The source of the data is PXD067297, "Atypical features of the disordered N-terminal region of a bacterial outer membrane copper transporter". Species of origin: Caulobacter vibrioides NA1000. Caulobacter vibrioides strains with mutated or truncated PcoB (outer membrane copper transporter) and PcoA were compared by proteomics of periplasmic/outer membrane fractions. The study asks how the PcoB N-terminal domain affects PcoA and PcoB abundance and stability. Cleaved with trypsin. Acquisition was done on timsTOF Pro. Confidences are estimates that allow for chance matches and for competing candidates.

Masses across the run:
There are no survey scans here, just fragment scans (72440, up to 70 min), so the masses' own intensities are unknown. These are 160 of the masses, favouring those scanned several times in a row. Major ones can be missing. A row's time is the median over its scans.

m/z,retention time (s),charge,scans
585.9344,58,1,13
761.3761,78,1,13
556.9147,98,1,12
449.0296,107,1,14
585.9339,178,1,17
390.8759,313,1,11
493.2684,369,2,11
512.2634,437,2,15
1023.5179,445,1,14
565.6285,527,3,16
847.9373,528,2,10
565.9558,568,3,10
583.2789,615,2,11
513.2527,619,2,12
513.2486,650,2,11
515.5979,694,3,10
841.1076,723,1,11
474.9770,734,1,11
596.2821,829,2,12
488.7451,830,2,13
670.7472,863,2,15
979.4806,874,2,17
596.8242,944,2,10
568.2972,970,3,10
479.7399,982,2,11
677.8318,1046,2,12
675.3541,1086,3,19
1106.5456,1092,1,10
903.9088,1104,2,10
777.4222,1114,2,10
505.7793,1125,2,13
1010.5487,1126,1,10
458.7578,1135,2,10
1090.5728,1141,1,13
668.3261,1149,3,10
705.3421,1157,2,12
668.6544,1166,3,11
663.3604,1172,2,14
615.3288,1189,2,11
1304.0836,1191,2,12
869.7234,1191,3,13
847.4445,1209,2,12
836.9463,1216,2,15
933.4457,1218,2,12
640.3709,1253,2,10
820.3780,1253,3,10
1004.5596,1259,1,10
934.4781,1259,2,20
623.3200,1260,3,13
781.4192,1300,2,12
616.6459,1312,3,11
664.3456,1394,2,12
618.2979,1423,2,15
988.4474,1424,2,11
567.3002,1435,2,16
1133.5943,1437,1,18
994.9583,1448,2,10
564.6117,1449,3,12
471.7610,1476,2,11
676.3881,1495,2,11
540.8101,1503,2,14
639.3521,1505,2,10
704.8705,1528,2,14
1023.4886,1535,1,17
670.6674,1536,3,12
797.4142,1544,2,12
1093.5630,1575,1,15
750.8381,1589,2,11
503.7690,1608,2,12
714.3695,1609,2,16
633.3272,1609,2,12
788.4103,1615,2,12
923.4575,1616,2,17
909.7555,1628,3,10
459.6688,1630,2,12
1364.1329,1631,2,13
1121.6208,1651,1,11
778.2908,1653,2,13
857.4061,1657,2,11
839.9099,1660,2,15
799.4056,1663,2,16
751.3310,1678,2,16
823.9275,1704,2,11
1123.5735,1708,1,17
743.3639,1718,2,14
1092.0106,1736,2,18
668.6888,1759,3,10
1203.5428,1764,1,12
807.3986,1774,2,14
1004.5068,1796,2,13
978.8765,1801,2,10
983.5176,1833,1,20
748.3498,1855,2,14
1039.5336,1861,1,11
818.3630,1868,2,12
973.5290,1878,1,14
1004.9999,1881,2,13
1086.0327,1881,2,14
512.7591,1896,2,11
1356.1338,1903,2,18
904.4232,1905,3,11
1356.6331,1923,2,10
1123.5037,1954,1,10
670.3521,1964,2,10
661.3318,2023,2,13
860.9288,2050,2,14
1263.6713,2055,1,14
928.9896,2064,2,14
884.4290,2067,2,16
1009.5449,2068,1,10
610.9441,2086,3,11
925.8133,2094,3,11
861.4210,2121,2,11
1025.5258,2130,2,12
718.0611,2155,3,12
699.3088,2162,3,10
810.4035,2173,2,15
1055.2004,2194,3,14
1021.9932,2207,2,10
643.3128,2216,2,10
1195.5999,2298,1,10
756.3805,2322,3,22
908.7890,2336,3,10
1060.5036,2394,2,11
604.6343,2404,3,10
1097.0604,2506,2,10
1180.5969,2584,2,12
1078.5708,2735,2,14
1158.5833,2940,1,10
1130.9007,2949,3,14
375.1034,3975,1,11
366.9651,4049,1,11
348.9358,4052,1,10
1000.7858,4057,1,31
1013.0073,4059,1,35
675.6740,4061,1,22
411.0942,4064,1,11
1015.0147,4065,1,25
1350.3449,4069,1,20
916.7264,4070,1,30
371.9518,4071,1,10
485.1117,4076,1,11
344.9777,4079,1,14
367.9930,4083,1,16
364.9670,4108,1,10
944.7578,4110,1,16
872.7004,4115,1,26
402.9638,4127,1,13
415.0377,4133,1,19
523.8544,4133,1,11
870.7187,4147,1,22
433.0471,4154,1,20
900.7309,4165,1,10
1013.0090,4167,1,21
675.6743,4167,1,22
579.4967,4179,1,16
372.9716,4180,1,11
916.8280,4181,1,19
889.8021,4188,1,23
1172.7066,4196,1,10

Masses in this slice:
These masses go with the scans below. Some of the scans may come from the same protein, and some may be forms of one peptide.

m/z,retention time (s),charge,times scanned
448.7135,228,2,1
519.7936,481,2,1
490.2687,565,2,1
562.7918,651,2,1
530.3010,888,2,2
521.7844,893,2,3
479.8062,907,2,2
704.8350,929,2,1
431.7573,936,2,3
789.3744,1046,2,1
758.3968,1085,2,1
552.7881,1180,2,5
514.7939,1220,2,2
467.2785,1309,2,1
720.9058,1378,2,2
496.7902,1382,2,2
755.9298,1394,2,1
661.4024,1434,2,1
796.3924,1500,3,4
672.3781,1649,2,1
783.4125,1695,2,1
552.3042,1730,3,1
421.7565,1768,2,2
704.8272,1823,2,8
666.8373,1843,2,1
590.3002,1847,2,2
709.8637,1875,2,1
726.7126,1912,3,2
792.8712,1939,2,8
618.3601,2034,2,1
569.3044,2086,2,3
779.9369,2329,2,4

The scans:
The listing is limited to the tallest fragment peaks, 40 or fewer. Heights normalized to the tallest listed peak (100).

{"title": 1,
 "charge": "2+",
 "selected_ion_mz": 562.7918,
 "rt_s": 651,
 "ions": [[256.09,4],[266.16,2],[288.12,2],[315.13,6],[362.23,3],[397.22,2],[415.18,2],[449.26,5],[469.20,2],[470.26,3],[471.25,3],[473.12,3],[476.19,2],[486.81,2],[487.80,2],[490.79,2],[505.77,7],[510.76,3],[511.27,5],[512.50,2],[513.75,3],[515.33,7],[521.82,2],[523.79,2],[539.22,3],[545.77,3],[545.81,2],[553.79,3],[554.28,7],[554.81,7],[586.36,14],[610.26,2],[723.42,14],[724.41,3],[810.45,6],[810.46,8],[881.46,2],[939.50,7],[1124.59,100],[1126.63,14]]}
Labelled peaks: y(5) 515.33, y(6) 586.36, y(7) 723.42, y(8) 810.46, y(9) 939.50, y(9) 2+ 470.26, y(10) 2+ 505.77, b(3) 315.13, b(5) 539.22, b(6) 610.26, y(8)-NH3 2+ 397.22, precursor-H2O 2+ 553.79, precursor-NH3 2+ 554.28, precursor 1124.59
Hits:
1) NAESHAVAAVR (prob. 99%)

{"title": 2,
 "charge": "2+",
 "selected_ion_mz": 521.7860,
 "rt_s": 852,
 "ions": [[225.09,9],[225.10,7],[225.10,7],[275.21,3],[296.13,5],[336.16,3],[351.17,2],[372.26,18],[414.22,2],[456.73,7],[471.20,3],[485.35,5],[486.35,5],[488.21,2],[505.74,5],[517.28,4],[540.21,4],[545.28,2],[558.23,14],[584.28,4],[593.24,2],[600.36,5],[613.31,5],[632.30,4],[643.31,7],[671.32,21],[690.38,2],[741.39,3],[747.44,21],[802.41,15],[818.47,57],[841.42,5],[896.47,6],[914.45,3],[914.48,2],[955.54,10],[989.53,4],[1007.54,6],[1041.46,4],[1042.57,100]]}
Labelled peaks: y(2) 275.21, y(3) 372.26, y(4) 485.35, y(5) 600.36, y(6) 747.44, y(7) 818.47, y(8) 955.54, b(2) 225.10, b(3) 296.13, b(5) 558.23, b(6) 671.32, b(6) 2+ 336.16, b(8) 896.47, b(5)-H2O 540.21, precursor 1042.57, internal-HAFD 471.20
Hits:
1) SHAFDLPKK (prob. 99%)

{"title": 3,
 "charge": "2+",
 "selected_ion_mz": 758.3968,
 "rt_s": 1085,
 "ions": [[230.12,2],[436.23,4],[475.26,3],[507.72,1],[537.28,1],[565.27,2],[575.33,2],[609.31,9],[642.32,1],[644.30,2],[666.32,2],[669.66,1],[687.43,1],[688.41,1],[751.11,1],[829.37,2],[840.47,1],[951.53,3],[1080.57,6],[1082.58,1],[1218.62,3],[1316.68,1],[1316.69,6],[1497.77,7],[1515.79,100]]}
Labelled peaks: y(4) 475.26, y(6) 687.43, y(8) 951.53, y(9) 1080.57, y(10) 2+ 609.31, y(11) 1316.69, b(4) 436.23, b(5) 565.27, b(6) 666.32, b(7) 829.37, a(5) 537.28, precursor 1515.79
Hits:
1) AQVHETYIVAQTR (prob. 99%)

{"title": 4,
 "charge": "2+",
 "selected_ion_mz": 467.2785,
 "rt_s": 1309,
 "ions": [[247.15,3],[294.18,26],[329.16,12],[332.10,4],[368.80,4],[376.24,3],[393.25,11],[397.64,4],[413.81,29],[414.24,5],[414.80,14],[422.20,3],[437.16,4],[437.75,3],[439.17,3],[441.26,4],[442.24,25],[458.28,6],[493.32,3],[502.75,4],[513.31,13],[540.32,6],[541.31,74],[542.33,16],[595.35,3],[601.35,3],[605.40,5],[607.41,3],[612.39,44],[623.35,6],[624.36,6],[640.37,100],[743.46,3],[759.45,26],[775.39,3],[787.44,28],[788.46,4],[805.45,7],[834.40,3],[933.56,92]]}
Labelled peaks: y(2) 294.18, y(3) 393.25, y(5) 605.40, b(3) 329.16, b(4) 442.24, b(5) 541.31, b(6) 640.37, b(7) 787.44, y(7)-H2O 759.45, b(6)-NH3 623.35, a(5) 513.31, a(6) 612.39, precursor-H2O 2+ 458.28, precursor 933.56
Hits:
1) RGDIVVFK (prob. 98%)

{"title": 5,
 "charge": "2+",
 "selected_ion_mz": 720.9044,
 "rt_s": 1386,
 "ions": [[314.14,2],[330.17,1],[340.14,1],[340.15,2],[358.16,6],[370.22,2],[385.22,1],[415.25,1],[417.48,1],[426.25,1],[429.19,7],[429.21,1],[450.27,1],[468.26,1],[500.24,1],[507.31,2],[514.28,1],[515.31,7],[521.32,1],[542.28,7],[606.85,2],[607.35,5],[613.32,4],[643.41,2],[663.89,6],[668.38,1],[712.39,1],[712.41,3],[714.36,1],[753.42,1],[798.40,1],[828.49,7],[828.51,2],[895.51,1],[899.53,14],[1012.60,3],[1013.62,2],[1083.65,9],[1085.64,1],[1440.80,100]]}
Labelled peaks: y(5) 515.31, y(6) 643.41, y(8) 828.49, y(9) 899.53, y(9) 2+ 450.27, y(10) 1012.60, y(11) 1083.65, y(12) 2+ 606.85, b(3) 358.16, b(4) 429.19, b(5) 542.28, b(6) 613.32, b(8) 798.40, b(3)-H2O 340.15, a(3) 330.17, precursor-NH3 2+ 712.39, precursor 1440.80
Hits:
1) DLQ[Deamidated]AIAGQKPVATK (prob. 99%)

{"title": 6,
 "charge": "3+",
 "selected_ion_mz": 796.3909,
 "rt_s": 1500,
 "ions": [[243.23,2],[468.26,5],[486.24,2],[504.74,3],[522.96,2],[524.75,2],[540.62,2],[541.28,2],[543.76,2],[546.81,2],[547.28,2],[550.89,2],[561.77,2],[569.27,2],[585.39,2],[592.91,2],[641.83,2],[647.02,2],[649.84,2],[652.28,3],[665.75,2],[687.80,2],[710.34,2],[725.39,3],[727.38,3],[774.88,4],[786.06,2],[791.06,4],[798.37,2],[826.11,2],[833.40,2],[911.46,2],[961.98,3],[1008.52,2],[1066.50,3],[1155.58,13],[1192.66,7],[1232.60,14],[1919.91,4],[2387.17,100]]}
Labelled peaks: y(6) 725.39, y(8) 911.46, y(10) 1155.58, y(18) 1919.91, y(20) 2+ 1066.50, b(4) 468.26, b(12) 1232.60, b(11)-H2O 2+ 543.76, precursor 2387.17, internal-PQPFA 541.28
Hits:
1) VRPDPGPSNSPQPFADQPVEPR (prob. 60%)

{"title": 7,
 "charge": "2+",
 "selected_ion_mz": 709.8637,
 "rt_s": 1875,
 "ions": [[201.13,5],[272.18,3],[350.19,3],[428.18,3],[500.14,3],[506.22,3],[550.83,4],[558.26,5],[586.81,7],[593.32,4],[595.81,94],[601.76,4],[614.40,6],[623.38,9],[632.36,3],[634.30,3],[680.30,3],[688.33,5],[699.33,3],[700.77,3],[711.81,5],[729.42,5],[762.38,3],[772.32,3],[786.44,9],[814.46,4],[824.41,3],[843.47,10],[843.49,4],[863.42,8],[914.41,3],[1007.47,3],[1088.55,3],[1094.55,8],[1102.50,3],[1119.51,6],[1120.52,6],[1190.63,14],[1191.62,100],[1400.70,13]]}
Labelled peaks: y(6) 614.40, y(7) 729.42, y(8) 786.44, y(9) 843.47, y(12) 1190.63, y(12) 2+ 595.81, y(12)-H2O 2+ 586.81, b(5)-H2O 558.26, a(2) 201.13
Hits:
1) VEPSYGGDLAGVVR (prob. 90%)

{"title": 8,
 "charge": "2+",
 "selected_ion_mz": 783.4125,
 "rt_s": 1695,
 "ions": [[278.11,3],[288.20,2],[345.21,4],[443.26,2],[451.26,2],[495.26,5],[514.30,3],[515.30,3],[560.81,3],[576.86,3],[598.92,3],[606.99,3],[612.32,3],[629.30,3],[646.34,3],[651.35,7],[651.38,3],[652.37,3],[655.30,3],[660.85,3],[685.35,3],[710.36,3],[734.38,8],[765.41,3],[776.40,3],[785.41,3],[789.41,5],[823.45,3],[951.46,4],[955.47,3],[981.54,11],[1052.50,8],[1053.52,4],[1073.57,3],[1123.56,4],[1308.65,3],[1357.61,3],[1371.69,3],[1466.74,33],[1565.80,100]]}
Labelled peaks: y(4) 495.26, y(6) 651.35, y(8) 951.46, y(9) 1052.50, y(10) 1123.56, y(12) 2+ 685.35, y(13) 1466.74, b(4) 443.26, b(5) 514.30, b(13) 2+ 710.36, precursor 1565.80
Hits:
1) VPFVATYHGVYNAK (prob. 99%)

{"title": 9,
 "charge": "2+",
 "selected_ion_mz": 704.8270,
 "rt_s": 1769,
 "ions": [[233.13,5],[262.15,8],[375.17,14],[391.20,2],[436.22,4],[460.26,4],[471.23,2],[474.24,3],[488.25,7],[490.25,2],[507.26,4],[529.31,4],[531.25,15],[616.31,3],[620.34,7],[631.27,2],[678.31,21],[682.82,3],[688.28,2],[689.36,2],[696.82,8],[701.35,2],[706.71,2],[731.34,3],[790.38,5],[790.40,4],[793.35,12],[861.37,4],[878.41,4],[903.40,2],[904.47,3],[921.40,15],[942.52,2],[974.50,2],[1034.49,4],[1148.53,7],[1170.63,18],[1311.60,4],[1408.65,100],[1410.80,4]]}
Labelled peaks: y(2) 262.15, y(5) 531.25, y(6) 678.31, y(7) 793.35, y(8) 921.40, y(9) 1034.49, y(10) 1148.53, y(11) 1311.60, b(3) 375.17, b(4) 488.25, b(5) 616.31, b(6) 731.34, b(7) 878.41, y(8)-H2O 903.40, b(7)-NH3 861.37, a(2) 233.13, a(4) 460.26, precursor 1408.65, internal-YNI 391.20
Hits:
1) PYNIQDFGPDSR (prob. 99%)

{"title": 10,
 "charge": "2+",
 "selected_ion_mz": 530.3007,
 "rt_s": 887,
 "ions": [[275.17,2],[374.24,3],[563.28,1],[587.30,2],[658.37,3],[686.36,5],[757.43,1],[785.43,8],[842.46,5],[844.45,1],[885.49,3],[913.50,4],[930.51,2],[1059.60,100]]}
Labelled peaks: y(3) 275.17, y(4) 374.24, b(5) 587.30, b(6) 686.36, b(7) 785.43, b(8) 842.46, b(9) 913.50, precursor 1059.60
Hits:
1) LREGMVVGAK (prob. 99%)

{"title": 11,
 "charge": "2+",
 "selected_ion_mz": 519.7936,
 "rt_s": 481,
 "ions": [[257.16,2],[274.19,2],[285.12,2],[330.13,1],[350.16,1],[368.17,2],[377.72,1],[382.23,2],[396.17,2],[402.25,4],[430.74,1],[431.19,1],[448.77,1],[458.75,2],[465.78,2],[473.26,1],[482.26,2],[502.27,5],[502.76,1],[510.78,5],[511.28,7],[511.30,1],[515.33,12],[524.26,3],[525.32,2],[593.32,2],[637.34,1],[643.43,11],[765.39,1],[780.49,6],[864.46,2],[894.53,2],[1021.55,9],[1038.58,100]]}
Labelled peaks: y(2) 274.19, y(3) 402.25, y(4) 515.33, y(5) 643.43, y(6) 780.49, y(7) 894.53, b(4) 396.17, b(5) 524.26, b(6) 637.34, b(7) 765.39, b(8) 864.46, y(2)-NH3 257.16, y(6)-NH3 2+ 382.23, a(4) 368.17, precursor-H2O 2+ 510.78, precursor-NH3 2+ 511.28, precursor 1038.58
Hits:
1) SGNHKIQVR (prob. 99%)

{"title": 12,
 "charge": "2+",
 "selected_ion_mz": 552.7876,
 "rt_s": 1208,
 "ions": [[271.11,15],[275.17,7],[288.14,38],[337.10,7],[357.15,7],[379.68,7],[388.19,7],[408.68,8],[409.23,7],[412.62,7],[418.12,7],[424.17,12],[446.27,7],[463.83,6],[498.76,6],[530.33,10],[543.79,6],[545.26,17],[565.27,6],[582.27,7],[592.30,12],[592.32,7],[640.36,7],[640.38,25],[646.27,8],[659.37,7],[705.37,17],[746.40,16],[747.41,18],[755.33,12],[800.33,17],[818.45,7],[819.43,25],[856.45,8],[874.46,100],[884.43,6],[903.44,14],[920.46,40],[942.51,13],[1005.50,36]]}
Labelled peaks: y(3) 275.17, y(6) 530.33, y(7) 659.37, y(8) 746.40, y(10) 874.46, y(11) 1005.50, b(3) 288.14, y(10)-H2O 856.45
Hits:
1) VMGASEAALAGK (prob. 99%)

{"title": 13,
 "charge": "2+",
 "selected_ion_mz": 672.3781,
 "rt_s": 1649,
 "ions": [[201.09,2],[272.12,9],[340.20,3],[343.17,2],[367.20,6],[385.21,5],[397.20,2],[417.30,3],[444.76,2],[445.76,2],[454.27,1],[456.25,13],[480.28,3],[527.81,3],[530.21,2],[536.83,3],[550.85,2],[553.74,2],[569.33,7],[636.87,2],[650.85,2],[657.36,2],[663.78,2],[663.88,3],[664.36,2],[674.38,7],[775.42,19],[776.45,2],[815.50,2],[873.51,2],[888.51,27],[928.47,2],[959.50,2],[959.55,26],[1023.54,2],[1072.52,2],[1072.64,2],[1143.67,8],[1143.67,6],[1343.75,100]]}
Labelled peaks: y(5) 674.38, y(6) 775.42, y(7) 888.51, y(7) 2+ 444.76, y(8) 959.55, y(8) 2+ 480.28, y(9) 1072.64, y(9) 2+ 536.83, y(10) 1143.67, y(11) 2+ 636.87, b(2) 201.09, b(3) 272.12, b(4) 385.21, b(5) 456.25, b(6) 569.33, b(9) 928.47, y(5)-NH3 657.36, y(9)-H2O 2+ 527.81, b(4)-H2O 367.20, b(10)-H2O 1023.54, precursor 1343.75
Hits:
1) AEALAITEEIKR (prob. 99%)

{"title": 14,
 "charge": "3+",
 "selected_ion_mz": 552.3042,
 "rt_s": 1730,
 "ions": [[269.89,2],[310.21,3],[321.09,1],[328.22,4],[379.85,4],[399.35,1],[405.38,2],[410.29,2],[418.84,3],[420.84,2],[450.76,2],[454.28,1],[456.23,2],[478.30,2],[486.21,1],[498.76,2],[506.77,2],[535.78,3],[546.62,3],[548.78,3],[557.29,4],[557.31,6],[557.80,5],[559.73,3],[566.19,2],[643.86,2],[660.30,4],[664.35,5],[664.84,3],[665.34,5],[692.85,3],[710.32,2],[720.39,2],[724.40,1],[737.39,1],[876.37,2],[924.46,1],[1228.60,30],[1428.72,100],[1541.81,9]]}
Labelled peaks: y(6) 660.30, y(9) 2+ 506.77, y(10) 2+ 557.29, y(11) 1228.60, y(12) 2+ 664.35, y(13) 1428.72, y(14) 1541.81, b(3) 328.22, y(10)-NH3 2+ 548.78, b(3)-H2O 310.21, precursor-NH3 3+ 546.62, y(10) 2+ M+1 557.80
Hits:
1) LITVDTPVRPAEGMR (prob. 99%)

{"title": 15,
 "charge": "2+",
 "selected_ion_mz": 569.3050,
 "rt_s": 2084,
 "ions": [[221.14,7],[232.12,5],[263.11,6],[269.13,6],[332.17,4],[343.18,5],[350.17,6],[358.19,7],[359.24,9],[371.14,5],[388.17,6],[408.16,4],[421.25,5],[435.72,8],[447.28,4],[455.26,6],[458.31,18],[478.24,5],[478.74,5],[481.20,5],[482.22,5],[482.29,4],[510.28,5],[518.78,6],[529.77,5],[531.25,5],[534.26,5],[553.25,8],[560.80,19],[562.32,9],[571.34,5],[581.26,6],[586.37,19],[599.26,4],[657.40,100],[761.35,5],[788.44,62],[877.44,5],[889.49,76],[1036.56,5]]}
Labelled peaks: y(3) 359.24, y(4) 458.31, y(5) 586.37, y(6) 657.40, y(7) 788.44, y(8) 889.49, y(9) 1036.56, y(9) 2+ 518.78, b(3) 350.17
Hits:
1) TFTMAQVIAR (prob. 99%)

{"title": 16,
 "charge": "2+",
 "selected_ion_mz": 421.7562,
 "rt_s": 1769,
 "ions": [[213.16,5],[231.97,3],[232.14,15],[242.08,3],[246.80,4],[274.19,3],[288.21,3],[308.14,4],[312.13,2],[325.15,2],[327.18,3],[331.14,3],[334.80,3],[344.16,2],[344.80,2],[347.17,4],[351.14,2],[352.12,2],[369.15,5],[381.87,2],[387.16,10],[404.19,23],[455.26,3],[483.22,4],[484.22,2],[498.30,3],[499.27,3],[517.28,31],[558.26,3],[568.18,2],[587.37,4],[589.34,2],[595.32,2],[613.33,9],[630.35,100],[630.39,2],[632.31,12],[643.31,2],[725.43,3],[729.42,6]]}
Labelled peaks: y(2) 232.14, y(3) 347.17, y(4) 404.19, y(5) 517.28, y(6) 630.35, y(7) 729.42, b(2) 213.16, y(4)-NH3 387.16, y(5)-H2O 499.27, y(6)-NH3 613.33
Hits:
1) LVLLGDGR (prob. 99%)

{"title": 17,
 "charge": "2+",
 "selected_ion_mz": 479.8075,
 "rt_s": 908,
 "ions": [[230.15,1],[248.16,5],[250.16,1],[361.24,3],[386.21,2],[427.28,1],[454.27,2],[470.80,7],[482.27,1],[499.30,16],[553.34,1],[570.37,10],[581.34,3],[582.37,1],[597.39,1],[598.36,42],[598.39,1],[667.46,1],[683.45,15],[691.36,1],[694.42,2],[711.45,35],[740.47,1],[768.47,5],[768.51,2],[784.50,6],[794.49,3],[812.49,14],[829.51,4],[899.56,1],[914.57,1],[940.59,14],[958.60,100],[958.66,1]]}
Labelled peaks: y(2) 248.16, y(3) 361.24, b(3) 386.21, b(4) 499.30, b(5) 598.36, b(6) 711.45, b(7) 812.49, y(2)-H2O 230.15, y(7)-H2O 784.50, b(4)-NH3 482.27, b(5)-NH3 581.34, b(6)-NH3 694.42, b(7)-H2O 794.49, a(5) 570.37, a(6) 683.45, precursor-H2O 2+ 470.80, precursor 958.60
Hits:
1) RQTLVLTK (prob. 99%)

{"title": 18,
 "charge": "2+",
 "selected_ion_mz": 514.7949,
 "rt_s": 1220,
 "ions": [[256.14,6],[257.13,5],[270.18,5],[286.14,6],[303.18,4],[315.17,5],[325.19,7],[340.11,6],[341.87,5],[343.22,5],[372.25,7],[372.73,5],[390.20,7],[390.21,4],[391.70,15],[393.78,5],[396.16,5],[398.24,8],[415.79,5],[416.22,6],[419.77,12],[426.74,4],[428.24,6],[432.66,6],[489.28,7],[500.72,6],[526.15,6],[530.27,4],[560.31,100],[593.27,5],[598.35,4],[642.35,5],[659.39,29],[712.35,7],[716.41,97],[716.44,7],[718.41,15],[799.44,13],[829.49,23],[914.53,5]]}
Labelled peaks: y(2) 303.18, y(3) 390.21, y(4) 489.28, y(5) 560.31, y(6) 659.39, y(7) 716.41, y(8) 829.49, y(6)-NH3 642.35, internal-LGV 270.18, internal-VSQ 315.17
Hits:
1) AGALGVAVSQR (prob. 99%)

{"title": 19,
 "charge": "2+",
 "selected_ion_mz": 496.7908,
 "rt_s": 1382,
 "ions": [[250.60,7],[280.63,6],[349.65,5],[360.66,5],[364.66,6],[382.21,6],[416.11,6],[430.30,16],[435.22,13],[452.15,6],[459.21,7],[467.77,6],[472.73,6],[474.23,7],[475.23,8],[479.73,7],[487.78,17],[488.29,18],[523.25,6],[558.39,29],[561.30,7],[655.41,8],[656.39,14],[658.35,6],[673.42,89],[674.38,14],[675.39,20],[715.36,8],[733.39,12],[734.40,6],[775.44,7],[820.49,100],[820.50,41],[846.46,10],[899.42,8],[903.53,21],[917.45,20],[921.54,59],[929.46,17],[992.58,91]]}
Labelled peaks: y(4) 430.30, y(5) 558.39, y(6) 673.42, y(7) 820.50, y(8) 921.54, b(7) 733.39, b(8) 846.46, y(6)-H2O 655.41, y(6)-NH3 656.39, y(8)-H2O 903.53, b(6)-H2O 658.35, b(7)-H2O 715.36, precursor-H2O 2+ 487.78, precursor-NH3 2+ 488.29, precursor 992.58
Hits:
1) ATFDKIGLK (prob. 99%)

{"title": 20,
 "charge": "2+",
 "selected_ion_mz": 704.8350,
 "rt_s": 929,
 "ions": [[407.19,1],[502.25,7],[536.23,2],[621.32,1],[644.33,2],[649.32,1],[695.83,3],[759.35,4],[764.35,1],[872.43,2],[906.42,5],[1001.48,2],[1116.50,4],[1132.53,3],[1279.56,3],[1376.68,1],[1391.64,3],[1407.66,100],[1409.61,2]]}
Labelled peaks: none made
Hits: no confident match

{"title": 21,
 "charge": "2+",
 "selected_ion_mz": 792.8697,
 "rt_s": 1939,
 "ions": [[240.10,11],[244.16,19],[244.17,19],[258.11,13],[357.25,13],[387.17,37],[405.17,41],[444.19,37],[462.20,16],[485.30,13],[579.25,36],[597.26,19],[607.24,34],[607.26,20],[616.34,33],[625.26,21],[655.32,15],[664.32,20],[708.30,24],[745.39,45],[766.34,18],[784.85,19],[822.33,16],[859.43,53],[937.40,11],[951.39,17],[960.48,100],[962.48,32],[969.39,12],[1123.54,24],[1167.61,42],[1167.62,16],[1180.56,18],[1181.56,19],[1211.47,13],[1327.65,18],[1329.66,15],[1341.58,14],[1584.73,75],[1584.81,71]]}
Labelled peaks: y(2) 244.16, y(3) 357.25, y(4) 485.30, y(5) 616.34, y(6) 745.39, y(7) 859.43, y(8) 960.48, y(9) 1123.54, y(10) 1180.56, y(11) 1327.65, y(11) 2+ 664.32, b(2) 258.11, b(3) 405.17, b(4) 462.20, b(5) 625.26, b(8) 969.39, b(11) 1341.58, y(11)-H2O 2+ 655.32, b(2)-H2O 240.10, b(3)-H2O 387.17, b(4)-H2O 444.19, b(5)-H2O 607.26, b(6)-H2O 708.30, b(7)-H2O 822.33, b(8)-H2O 951.39, b(10)-NH3 1211.47, a(5) 597.26, precursor 1584.73, y(10) M+1 1181.56
Hits:
1) EQFGYTNEMQIPK (prob. 99%)

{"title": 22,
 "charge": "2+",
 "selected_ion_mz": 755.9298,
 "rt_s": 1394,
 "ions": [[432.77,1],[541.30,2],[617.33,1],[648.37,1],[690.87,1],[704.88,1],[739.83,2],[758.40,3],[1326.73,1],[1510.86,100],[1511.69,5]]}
Labelled peaks: y(13) 1326.73, b(6) 541.30, y(14)-NH3 2+ 690.87, b(13)-H2O 2+ 617.33, precursor 1510.86
Hits:
1) IAAGEVVERPASAIK (prob. 60%)

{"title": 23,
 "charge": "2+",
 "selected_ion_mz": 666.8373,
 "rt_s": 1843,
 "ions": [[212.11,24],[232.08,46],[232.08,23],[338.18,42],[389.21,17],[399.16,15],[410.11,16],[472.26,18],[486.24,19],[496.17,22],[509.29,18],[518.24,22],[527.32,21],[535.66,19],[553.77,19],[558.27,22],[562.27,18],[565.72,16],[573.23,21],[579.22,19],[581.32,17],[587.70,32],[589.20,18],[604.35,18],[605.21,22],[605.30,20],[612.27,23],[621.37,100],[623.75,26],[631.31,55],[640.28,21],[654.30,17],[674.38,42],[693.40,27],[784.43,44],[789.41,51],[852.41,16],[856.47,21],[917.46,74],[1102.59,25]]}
Labelled peaks: y(3) 389.21, y(6) 674.38, y(7) 789.41, y(8) 917.46, y(11) 2+ 631.31, b(2) 232.08, y(4)-H2O 472.26
Hits:
1) AC[Carbamidomethyl]ALQDALTVDR (prob. 75%)

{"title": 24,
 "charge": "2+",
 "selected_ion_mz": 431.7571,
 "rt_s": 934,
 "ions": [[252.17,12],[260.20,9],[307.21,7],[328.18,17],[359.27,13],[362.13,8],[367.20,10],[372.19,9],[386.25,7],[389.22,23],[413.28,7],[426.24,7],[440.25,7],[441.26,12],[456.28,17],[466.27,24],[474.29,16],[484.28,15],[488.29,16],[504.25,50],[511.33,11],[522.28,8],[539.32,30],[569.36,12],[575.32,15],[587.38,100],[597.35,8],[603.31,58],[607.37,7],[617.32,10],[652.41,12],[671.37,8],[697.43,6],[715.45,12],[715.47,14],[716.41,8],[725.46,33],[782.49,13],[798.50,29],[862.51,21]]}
Labelled peaks: y(2) 260.20, y(3) 359.27, y(4) 474.29, y(5) 587.38, y(6) 715.47, b(3) 389.22, b(4) 504.25, b(5) 603.31, b(6) 716.41, y(4)-H2O 456.28, y(5)-H2O 569.36, b(3)-NH3 372.19, b(4)-CH4SO 440.25, b(5)-CH4SO 539.32, b(6)-CH4SO 652.41, a(5) 575.32, precursor 862.51
Hits:
1) M[Oxidation]KLDVIK (prob. 99%)

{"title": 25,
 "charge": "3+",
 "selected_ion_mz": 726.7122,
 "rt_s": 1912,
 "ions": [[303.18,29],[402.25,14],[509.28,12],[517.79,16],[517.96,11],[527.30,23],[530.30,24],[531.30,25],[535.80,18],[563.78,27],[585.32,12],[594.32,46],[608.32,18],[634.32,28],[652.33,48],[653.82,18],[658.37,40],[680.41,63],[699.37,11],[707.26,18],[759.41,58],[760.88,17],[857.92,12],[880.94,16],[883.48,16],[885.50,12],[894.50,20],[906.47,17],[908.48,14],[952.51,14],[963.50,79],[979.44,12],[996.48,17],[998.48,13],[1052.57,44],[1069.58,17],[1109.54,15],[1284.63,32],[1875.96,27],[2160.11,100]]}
Labelled peaks: y(2) 303.18, y(3) 402.25, y(4) 530.30, y(5) 658.37, y(6) 759.41, y(7) 906.47, y(8) 963.50, y(9) 2+ 563.78, y(11) 1284.63, b(7) 680.41, b(9) 894.50, b(11) 1052.57, b(12) 2+ 608.32, b(15) 2+ 760.88, b(18) 1875.96, y(9)-NH3 1109.54, b(11)-H2O 2+ 517.79
Hits:
1) KAQAPALVDTGYGFTQQVQR (prob. 99%)

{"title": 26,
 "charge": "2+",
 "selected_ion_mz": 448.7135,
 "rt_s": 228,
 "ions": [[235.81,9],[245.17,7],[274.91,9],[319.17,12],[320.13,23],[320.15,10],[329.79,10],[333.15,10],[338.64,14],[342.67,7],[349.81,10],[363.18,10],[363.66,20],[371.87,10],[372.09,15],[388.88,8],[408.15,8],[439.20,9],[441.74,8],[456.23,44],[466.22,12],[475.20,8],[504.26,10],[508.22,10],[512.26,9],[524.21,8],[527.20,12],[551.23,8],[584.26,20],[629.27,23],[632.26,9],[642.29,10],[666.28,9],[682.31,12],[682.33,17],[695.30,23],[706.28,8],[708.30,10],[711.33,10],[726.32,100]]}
Labelled peaks: none made
Hits: unassigned

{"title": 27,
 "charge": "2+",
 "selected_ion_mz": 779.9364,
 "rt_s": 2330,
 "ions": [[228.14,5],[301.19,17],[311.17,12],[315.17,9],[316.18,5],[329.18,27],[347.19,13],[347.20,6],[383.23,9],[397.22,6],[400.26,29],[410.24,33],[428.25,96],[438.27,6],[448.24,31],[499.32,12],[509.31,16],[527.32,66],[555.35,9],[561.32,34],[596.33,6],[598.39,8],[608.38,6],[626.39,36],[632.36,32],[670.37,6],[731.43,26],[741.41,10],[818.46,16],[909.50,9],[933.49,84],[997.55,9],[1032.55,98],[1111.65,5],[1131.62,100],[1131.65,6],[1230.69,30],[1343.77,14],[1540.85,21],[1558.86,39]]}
Labelled peaks: y(3) 347.19, y(4) 448.24, y(5) 561.32, y(6) 632.36, y(7) 731.43, y(8) 818.46, y(9) 933.49, y(10) 1032.55, y(11) 1131.62, y(12) 1230.69, y(13) 1343.77, b(4) 329.18, b(5) 428.25, b(6) 527.32, b(7) 626.39, b(8) 741.41, b(4)-H2O 311.17, b(5)-H2O 410.24, b(6)-H2O 509.31, b(7)-H2O 608.38, b(10)-H2O 909.50, a(4) 301.19, a(6) 499.32, a(7) 598.39, precursor 1558.86
Hits:
1) AGSLVVVDSVALTEAK (prob. 99%)

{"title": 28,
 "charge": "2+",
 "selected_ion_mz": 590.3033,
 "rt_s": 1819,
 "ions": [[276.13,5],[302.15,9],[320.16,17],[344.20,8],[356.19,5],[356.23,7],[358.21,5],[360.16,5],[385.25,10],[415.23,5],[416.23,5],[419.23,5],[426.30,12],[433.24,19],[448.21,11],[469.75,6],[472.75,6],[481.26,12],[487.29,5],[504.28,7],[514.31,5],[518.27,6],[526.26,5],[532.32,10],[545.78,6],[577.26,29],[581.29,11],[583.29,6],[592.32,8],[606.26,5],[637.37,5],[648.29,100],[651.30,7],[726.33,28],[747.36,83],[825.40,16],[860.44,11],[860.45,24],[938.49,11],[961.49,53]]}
Labelled peaks: y(5) 577.26, y(6) 648.29, y(7) 747.36, y(8) 860.44, y(9) 961.49, b(3) 320.16, b(4) 433.24, b(5) 532.32, y(10)-H2O 2+ 545.78, b(3)-H2O 302.15, b(4)-H2O 415.23, precursor-H2O 2+ 581.29, internal-TLVA 385.25
Hits:
1) AFTLVAEASDR (prob. 99%)

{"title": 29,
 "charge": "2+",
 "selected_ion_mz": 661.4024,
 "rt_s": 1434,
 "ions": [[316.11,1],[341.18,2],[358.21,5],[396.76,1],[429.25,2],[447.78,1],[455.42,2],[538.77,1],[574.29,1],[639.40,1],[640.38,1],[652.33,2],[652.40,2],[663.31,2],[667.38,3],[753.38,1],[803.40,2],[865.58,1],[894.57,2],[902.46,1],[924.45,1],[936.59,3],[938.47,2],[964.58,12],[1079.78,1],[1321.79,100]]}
Labelled peaks: y(3) 358.21, y(4) 429.25, y(9) 936.59, b(6) 667.38, b(9) 964.58, y(3)-NH3 341.18, precursor-H2O 2+ 652.40, precursor 1321.79
Hits:
1) TQRPALILAPNK (prob. 90%)

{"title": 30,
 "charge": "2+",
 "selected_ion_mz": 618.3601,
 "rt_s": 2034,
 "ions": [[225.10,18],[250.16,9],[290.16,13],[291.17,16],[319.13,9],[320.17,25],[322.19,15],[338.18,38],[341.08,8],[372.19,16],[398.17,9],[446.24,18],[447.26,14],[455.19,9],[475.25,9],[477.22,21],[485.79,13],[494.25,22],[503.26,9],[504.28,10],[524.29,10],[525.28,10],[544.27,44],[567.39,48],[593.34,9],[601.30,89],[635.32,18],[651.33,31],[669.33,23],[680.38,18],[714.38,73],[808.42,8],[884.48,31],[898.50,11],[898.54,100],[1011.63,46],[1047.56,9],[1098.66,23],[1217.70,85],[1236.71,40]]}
Labelled peaks: y(5) 567.39, y(8) 898.54, y(9) 1011.63, y(10) 1098.66, b(2) 225.10, b(3) 338.18, b(6) 669.33, b(3)-H2O 320.17, b(6)-H2O 651.33
Hits:
1) HSIPFSPPIIK (prob. 90%)

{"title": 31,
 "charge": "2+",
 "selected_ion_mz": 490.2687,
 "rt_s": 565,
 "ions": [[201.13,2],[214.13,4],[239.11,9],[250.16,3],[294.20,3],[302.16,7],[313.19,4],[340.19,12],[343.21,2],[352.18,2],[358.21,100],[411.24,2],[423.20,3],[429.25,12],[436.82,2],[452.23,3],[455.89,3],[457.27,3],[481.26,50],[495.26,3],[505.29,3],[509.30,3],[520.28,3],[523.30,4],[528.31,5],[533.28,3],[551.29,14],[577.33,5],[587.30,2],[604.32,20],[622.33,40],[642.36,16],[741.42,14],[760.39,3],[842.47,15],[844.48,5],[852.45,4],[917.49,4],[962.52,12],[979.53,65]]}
Labelled peaks: y(4) 358.21, y(5) 429.25, y(6) 528.31, y(7) 642.36, y(8) 741.42, y(9) 842.47, b(2) 239.11, b(4) 452.23, b(5) 551.29, b(6) 622.33, b(5)-H2O 533.28, b(6)-H2O 604.32, a(5) 523.30, precursor-H2O 2+ 481.26, precursor 979.53, internal-VNV 313.19
Hits:
1) HTVNVAPGGK (prob. 99%)

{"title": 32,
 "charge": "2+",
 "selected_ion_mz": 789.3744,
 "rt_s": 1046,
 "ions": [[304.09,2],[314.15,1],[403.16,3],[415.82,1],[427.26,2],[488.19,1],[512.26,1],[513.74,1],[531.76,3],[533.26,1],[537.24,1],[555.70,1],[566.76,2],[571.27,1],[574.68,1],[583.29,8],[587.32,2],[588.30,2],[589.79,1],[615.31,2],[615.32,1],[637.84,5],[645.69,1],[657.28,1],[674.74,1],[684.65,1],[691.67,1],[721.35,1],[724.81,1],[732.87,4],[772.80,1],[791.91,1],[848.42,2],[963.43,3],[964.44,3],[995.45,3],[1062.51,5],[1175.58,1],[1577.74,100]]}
Labelled peaks: y(4) 512.26, y(5) 583.29, y(7) 848.42, y(8) 963.43, y(9) 1062.51, y(9) 2+ 531.76, y(10) 1175.58, y(10) 2+ 588.30, y(11) 2+ 637.84, b(3) 304.09, b(4) 403.16, b(6) 615.32, b(9) 995.45, precursor 1577.74, internal-VIVD 427.26, y(8) M+1 964.44
Hits:
1) DGMVIVDQHAAHER (prob. 99%)

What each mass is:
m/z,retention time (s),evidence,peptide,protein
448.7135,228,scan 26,unassigned,-
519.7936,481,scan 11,SGNHKIQVR,rplD
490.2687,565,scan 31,HTVNVAPGGK,Multicopper oxidase PcoA (A0A0H3C598)
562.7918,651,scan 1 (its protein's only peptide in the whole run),NAESHAVAAVR,Amino acid efflux permease (A0A0H3C614) (rests on one peptide)
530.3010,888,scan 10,LREGMVVGAK,rplE
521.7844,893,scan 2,SHAFDLPKK,rplD
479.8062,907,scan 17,RQTLVLTK,rplD
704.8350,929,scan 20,unassigned,-
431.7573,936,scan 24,M[Oxidation]KLDVIK,rplD
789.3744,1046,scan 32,DGMVIVDQHAAHER,mutL
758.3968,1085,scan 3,AQVHETYIVAQTR,mutL
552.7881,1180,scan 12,VMGASEAALAGK,PAS-containing EAL phosphodiesterase (A0A0H3C782)
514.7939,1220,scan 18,AGALGVAVSQR,PAS-containing EAL phosphodiesterase (A0A0H3C782)
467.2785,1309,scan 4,RGDIVVFK,Signal peptidase I (A0A0H3C8K1)
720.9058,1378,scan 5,DLQ[Deamidated]AIAGQKPVATK,rplE
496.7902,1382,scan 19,ATFDKIGLK,rplD
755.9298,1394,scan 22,IAAGEVVERPASAIK (uncertain),"mutL, if the peptide is right"
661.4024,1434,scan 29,TQRPALILAPNK,uvrB
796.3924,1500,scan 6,VRPDPGPSNSPQPFADQPVEPR (uncertain),"RDD domain-containing protein (A0A0H3C5P1), if the peptide is right"
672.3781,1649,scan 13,AEALAITEEIKR,mutL
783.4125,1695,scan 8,VPFVATYHGVYNAK,Glycosyltransferase (A0A0H3C8N1)
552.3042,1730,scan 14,LITVDTPVRPAEGMR,RDD domain-containing protein (A0A0H3C5P1)
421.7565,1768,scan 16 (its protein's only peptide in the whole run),LVLLGDGR,CC_0952 (rests on one peptide)
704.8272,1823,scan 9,PYNIQDFGPDSR,Signal peptidase I (A0A0H3C8K1)
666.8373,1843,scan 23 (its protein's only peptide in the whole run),AC[Carbamidomethyl]ALQDALTVDR (uncertain),"Uncharacterized protein (A0A0H3CCD8), if the peptide is right (rests on one peptide)"
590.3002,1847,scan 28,AFTLVAEASDR,Multicopper oxidase PcoA (A0A0H3C598)
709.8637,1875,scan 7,VEPSYGGDLAGVVR,mutL
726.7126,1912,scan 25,KAQAPALVDTGYGFTQQVQR,Signal peptidase I (A0A0H3C8K1)
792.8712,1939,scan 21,EQFGYTNEMQIPK,rplE
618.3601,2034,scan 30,HSIPFSPPIIK,Signal peptidase I (A0A0H3C8K1)
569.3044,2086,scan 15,TFTMAQVIAR,uvrB
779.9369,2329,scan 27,AGSLVVVDSVALTEAK,rplD

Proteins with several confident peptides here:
- Scans 2, 11, 17, 19, 24 and 27: 6 peptides of Large ribosomal subunit protein uL4 (rplD, B8H4D5). These scans cover residues 1-7, 46-54, 96-104, 120-135, 141-149 and 189-196 of its 212 residues.
- Scans 3, 7, 13 and 32: 4 peptides of DNA mismatch repair protein MutL (mutL, B8H173). These scans cover residues 171-182, 405-418 and 453-479 of its 637 residues. Scan 22 may belong here too.
- Scans 4, 9, 25 and 30: 4 peptides of Signal peptidase I (CCNA_01629, A0A0H3C8K1). These scans cover residues 74-84, 94-101, 139-158 and 168-179 of its 281 residues.
- Scans 5, 10 and 21: 3 peptides of Large ribosomal subunit protein uL5 (rplE, B8H4E6). These scans cover residues 24-36, 62-75 and 85-94 of its 185 residues.
- Scans 12 and 18: 2 peptides of PAS-containing EAL phosphodiesterase (CCNA_01140, A0A0H3C782). These scans cover residues 37-48 and 278-288 of its 535 residues.
- Scans 15 and 29: 2 peptides of UvrABC system protein B (uvrB, A0A0H3CCA9). These scans cover residues 88-109 of its 749 residues.
- Scans 28 and 31: 2 peptides of Multicopper oxidase PcoA (CCNA_01015, A0A0H3C598). These scans cover residues 320-330 and 511-520 of its 561 residues.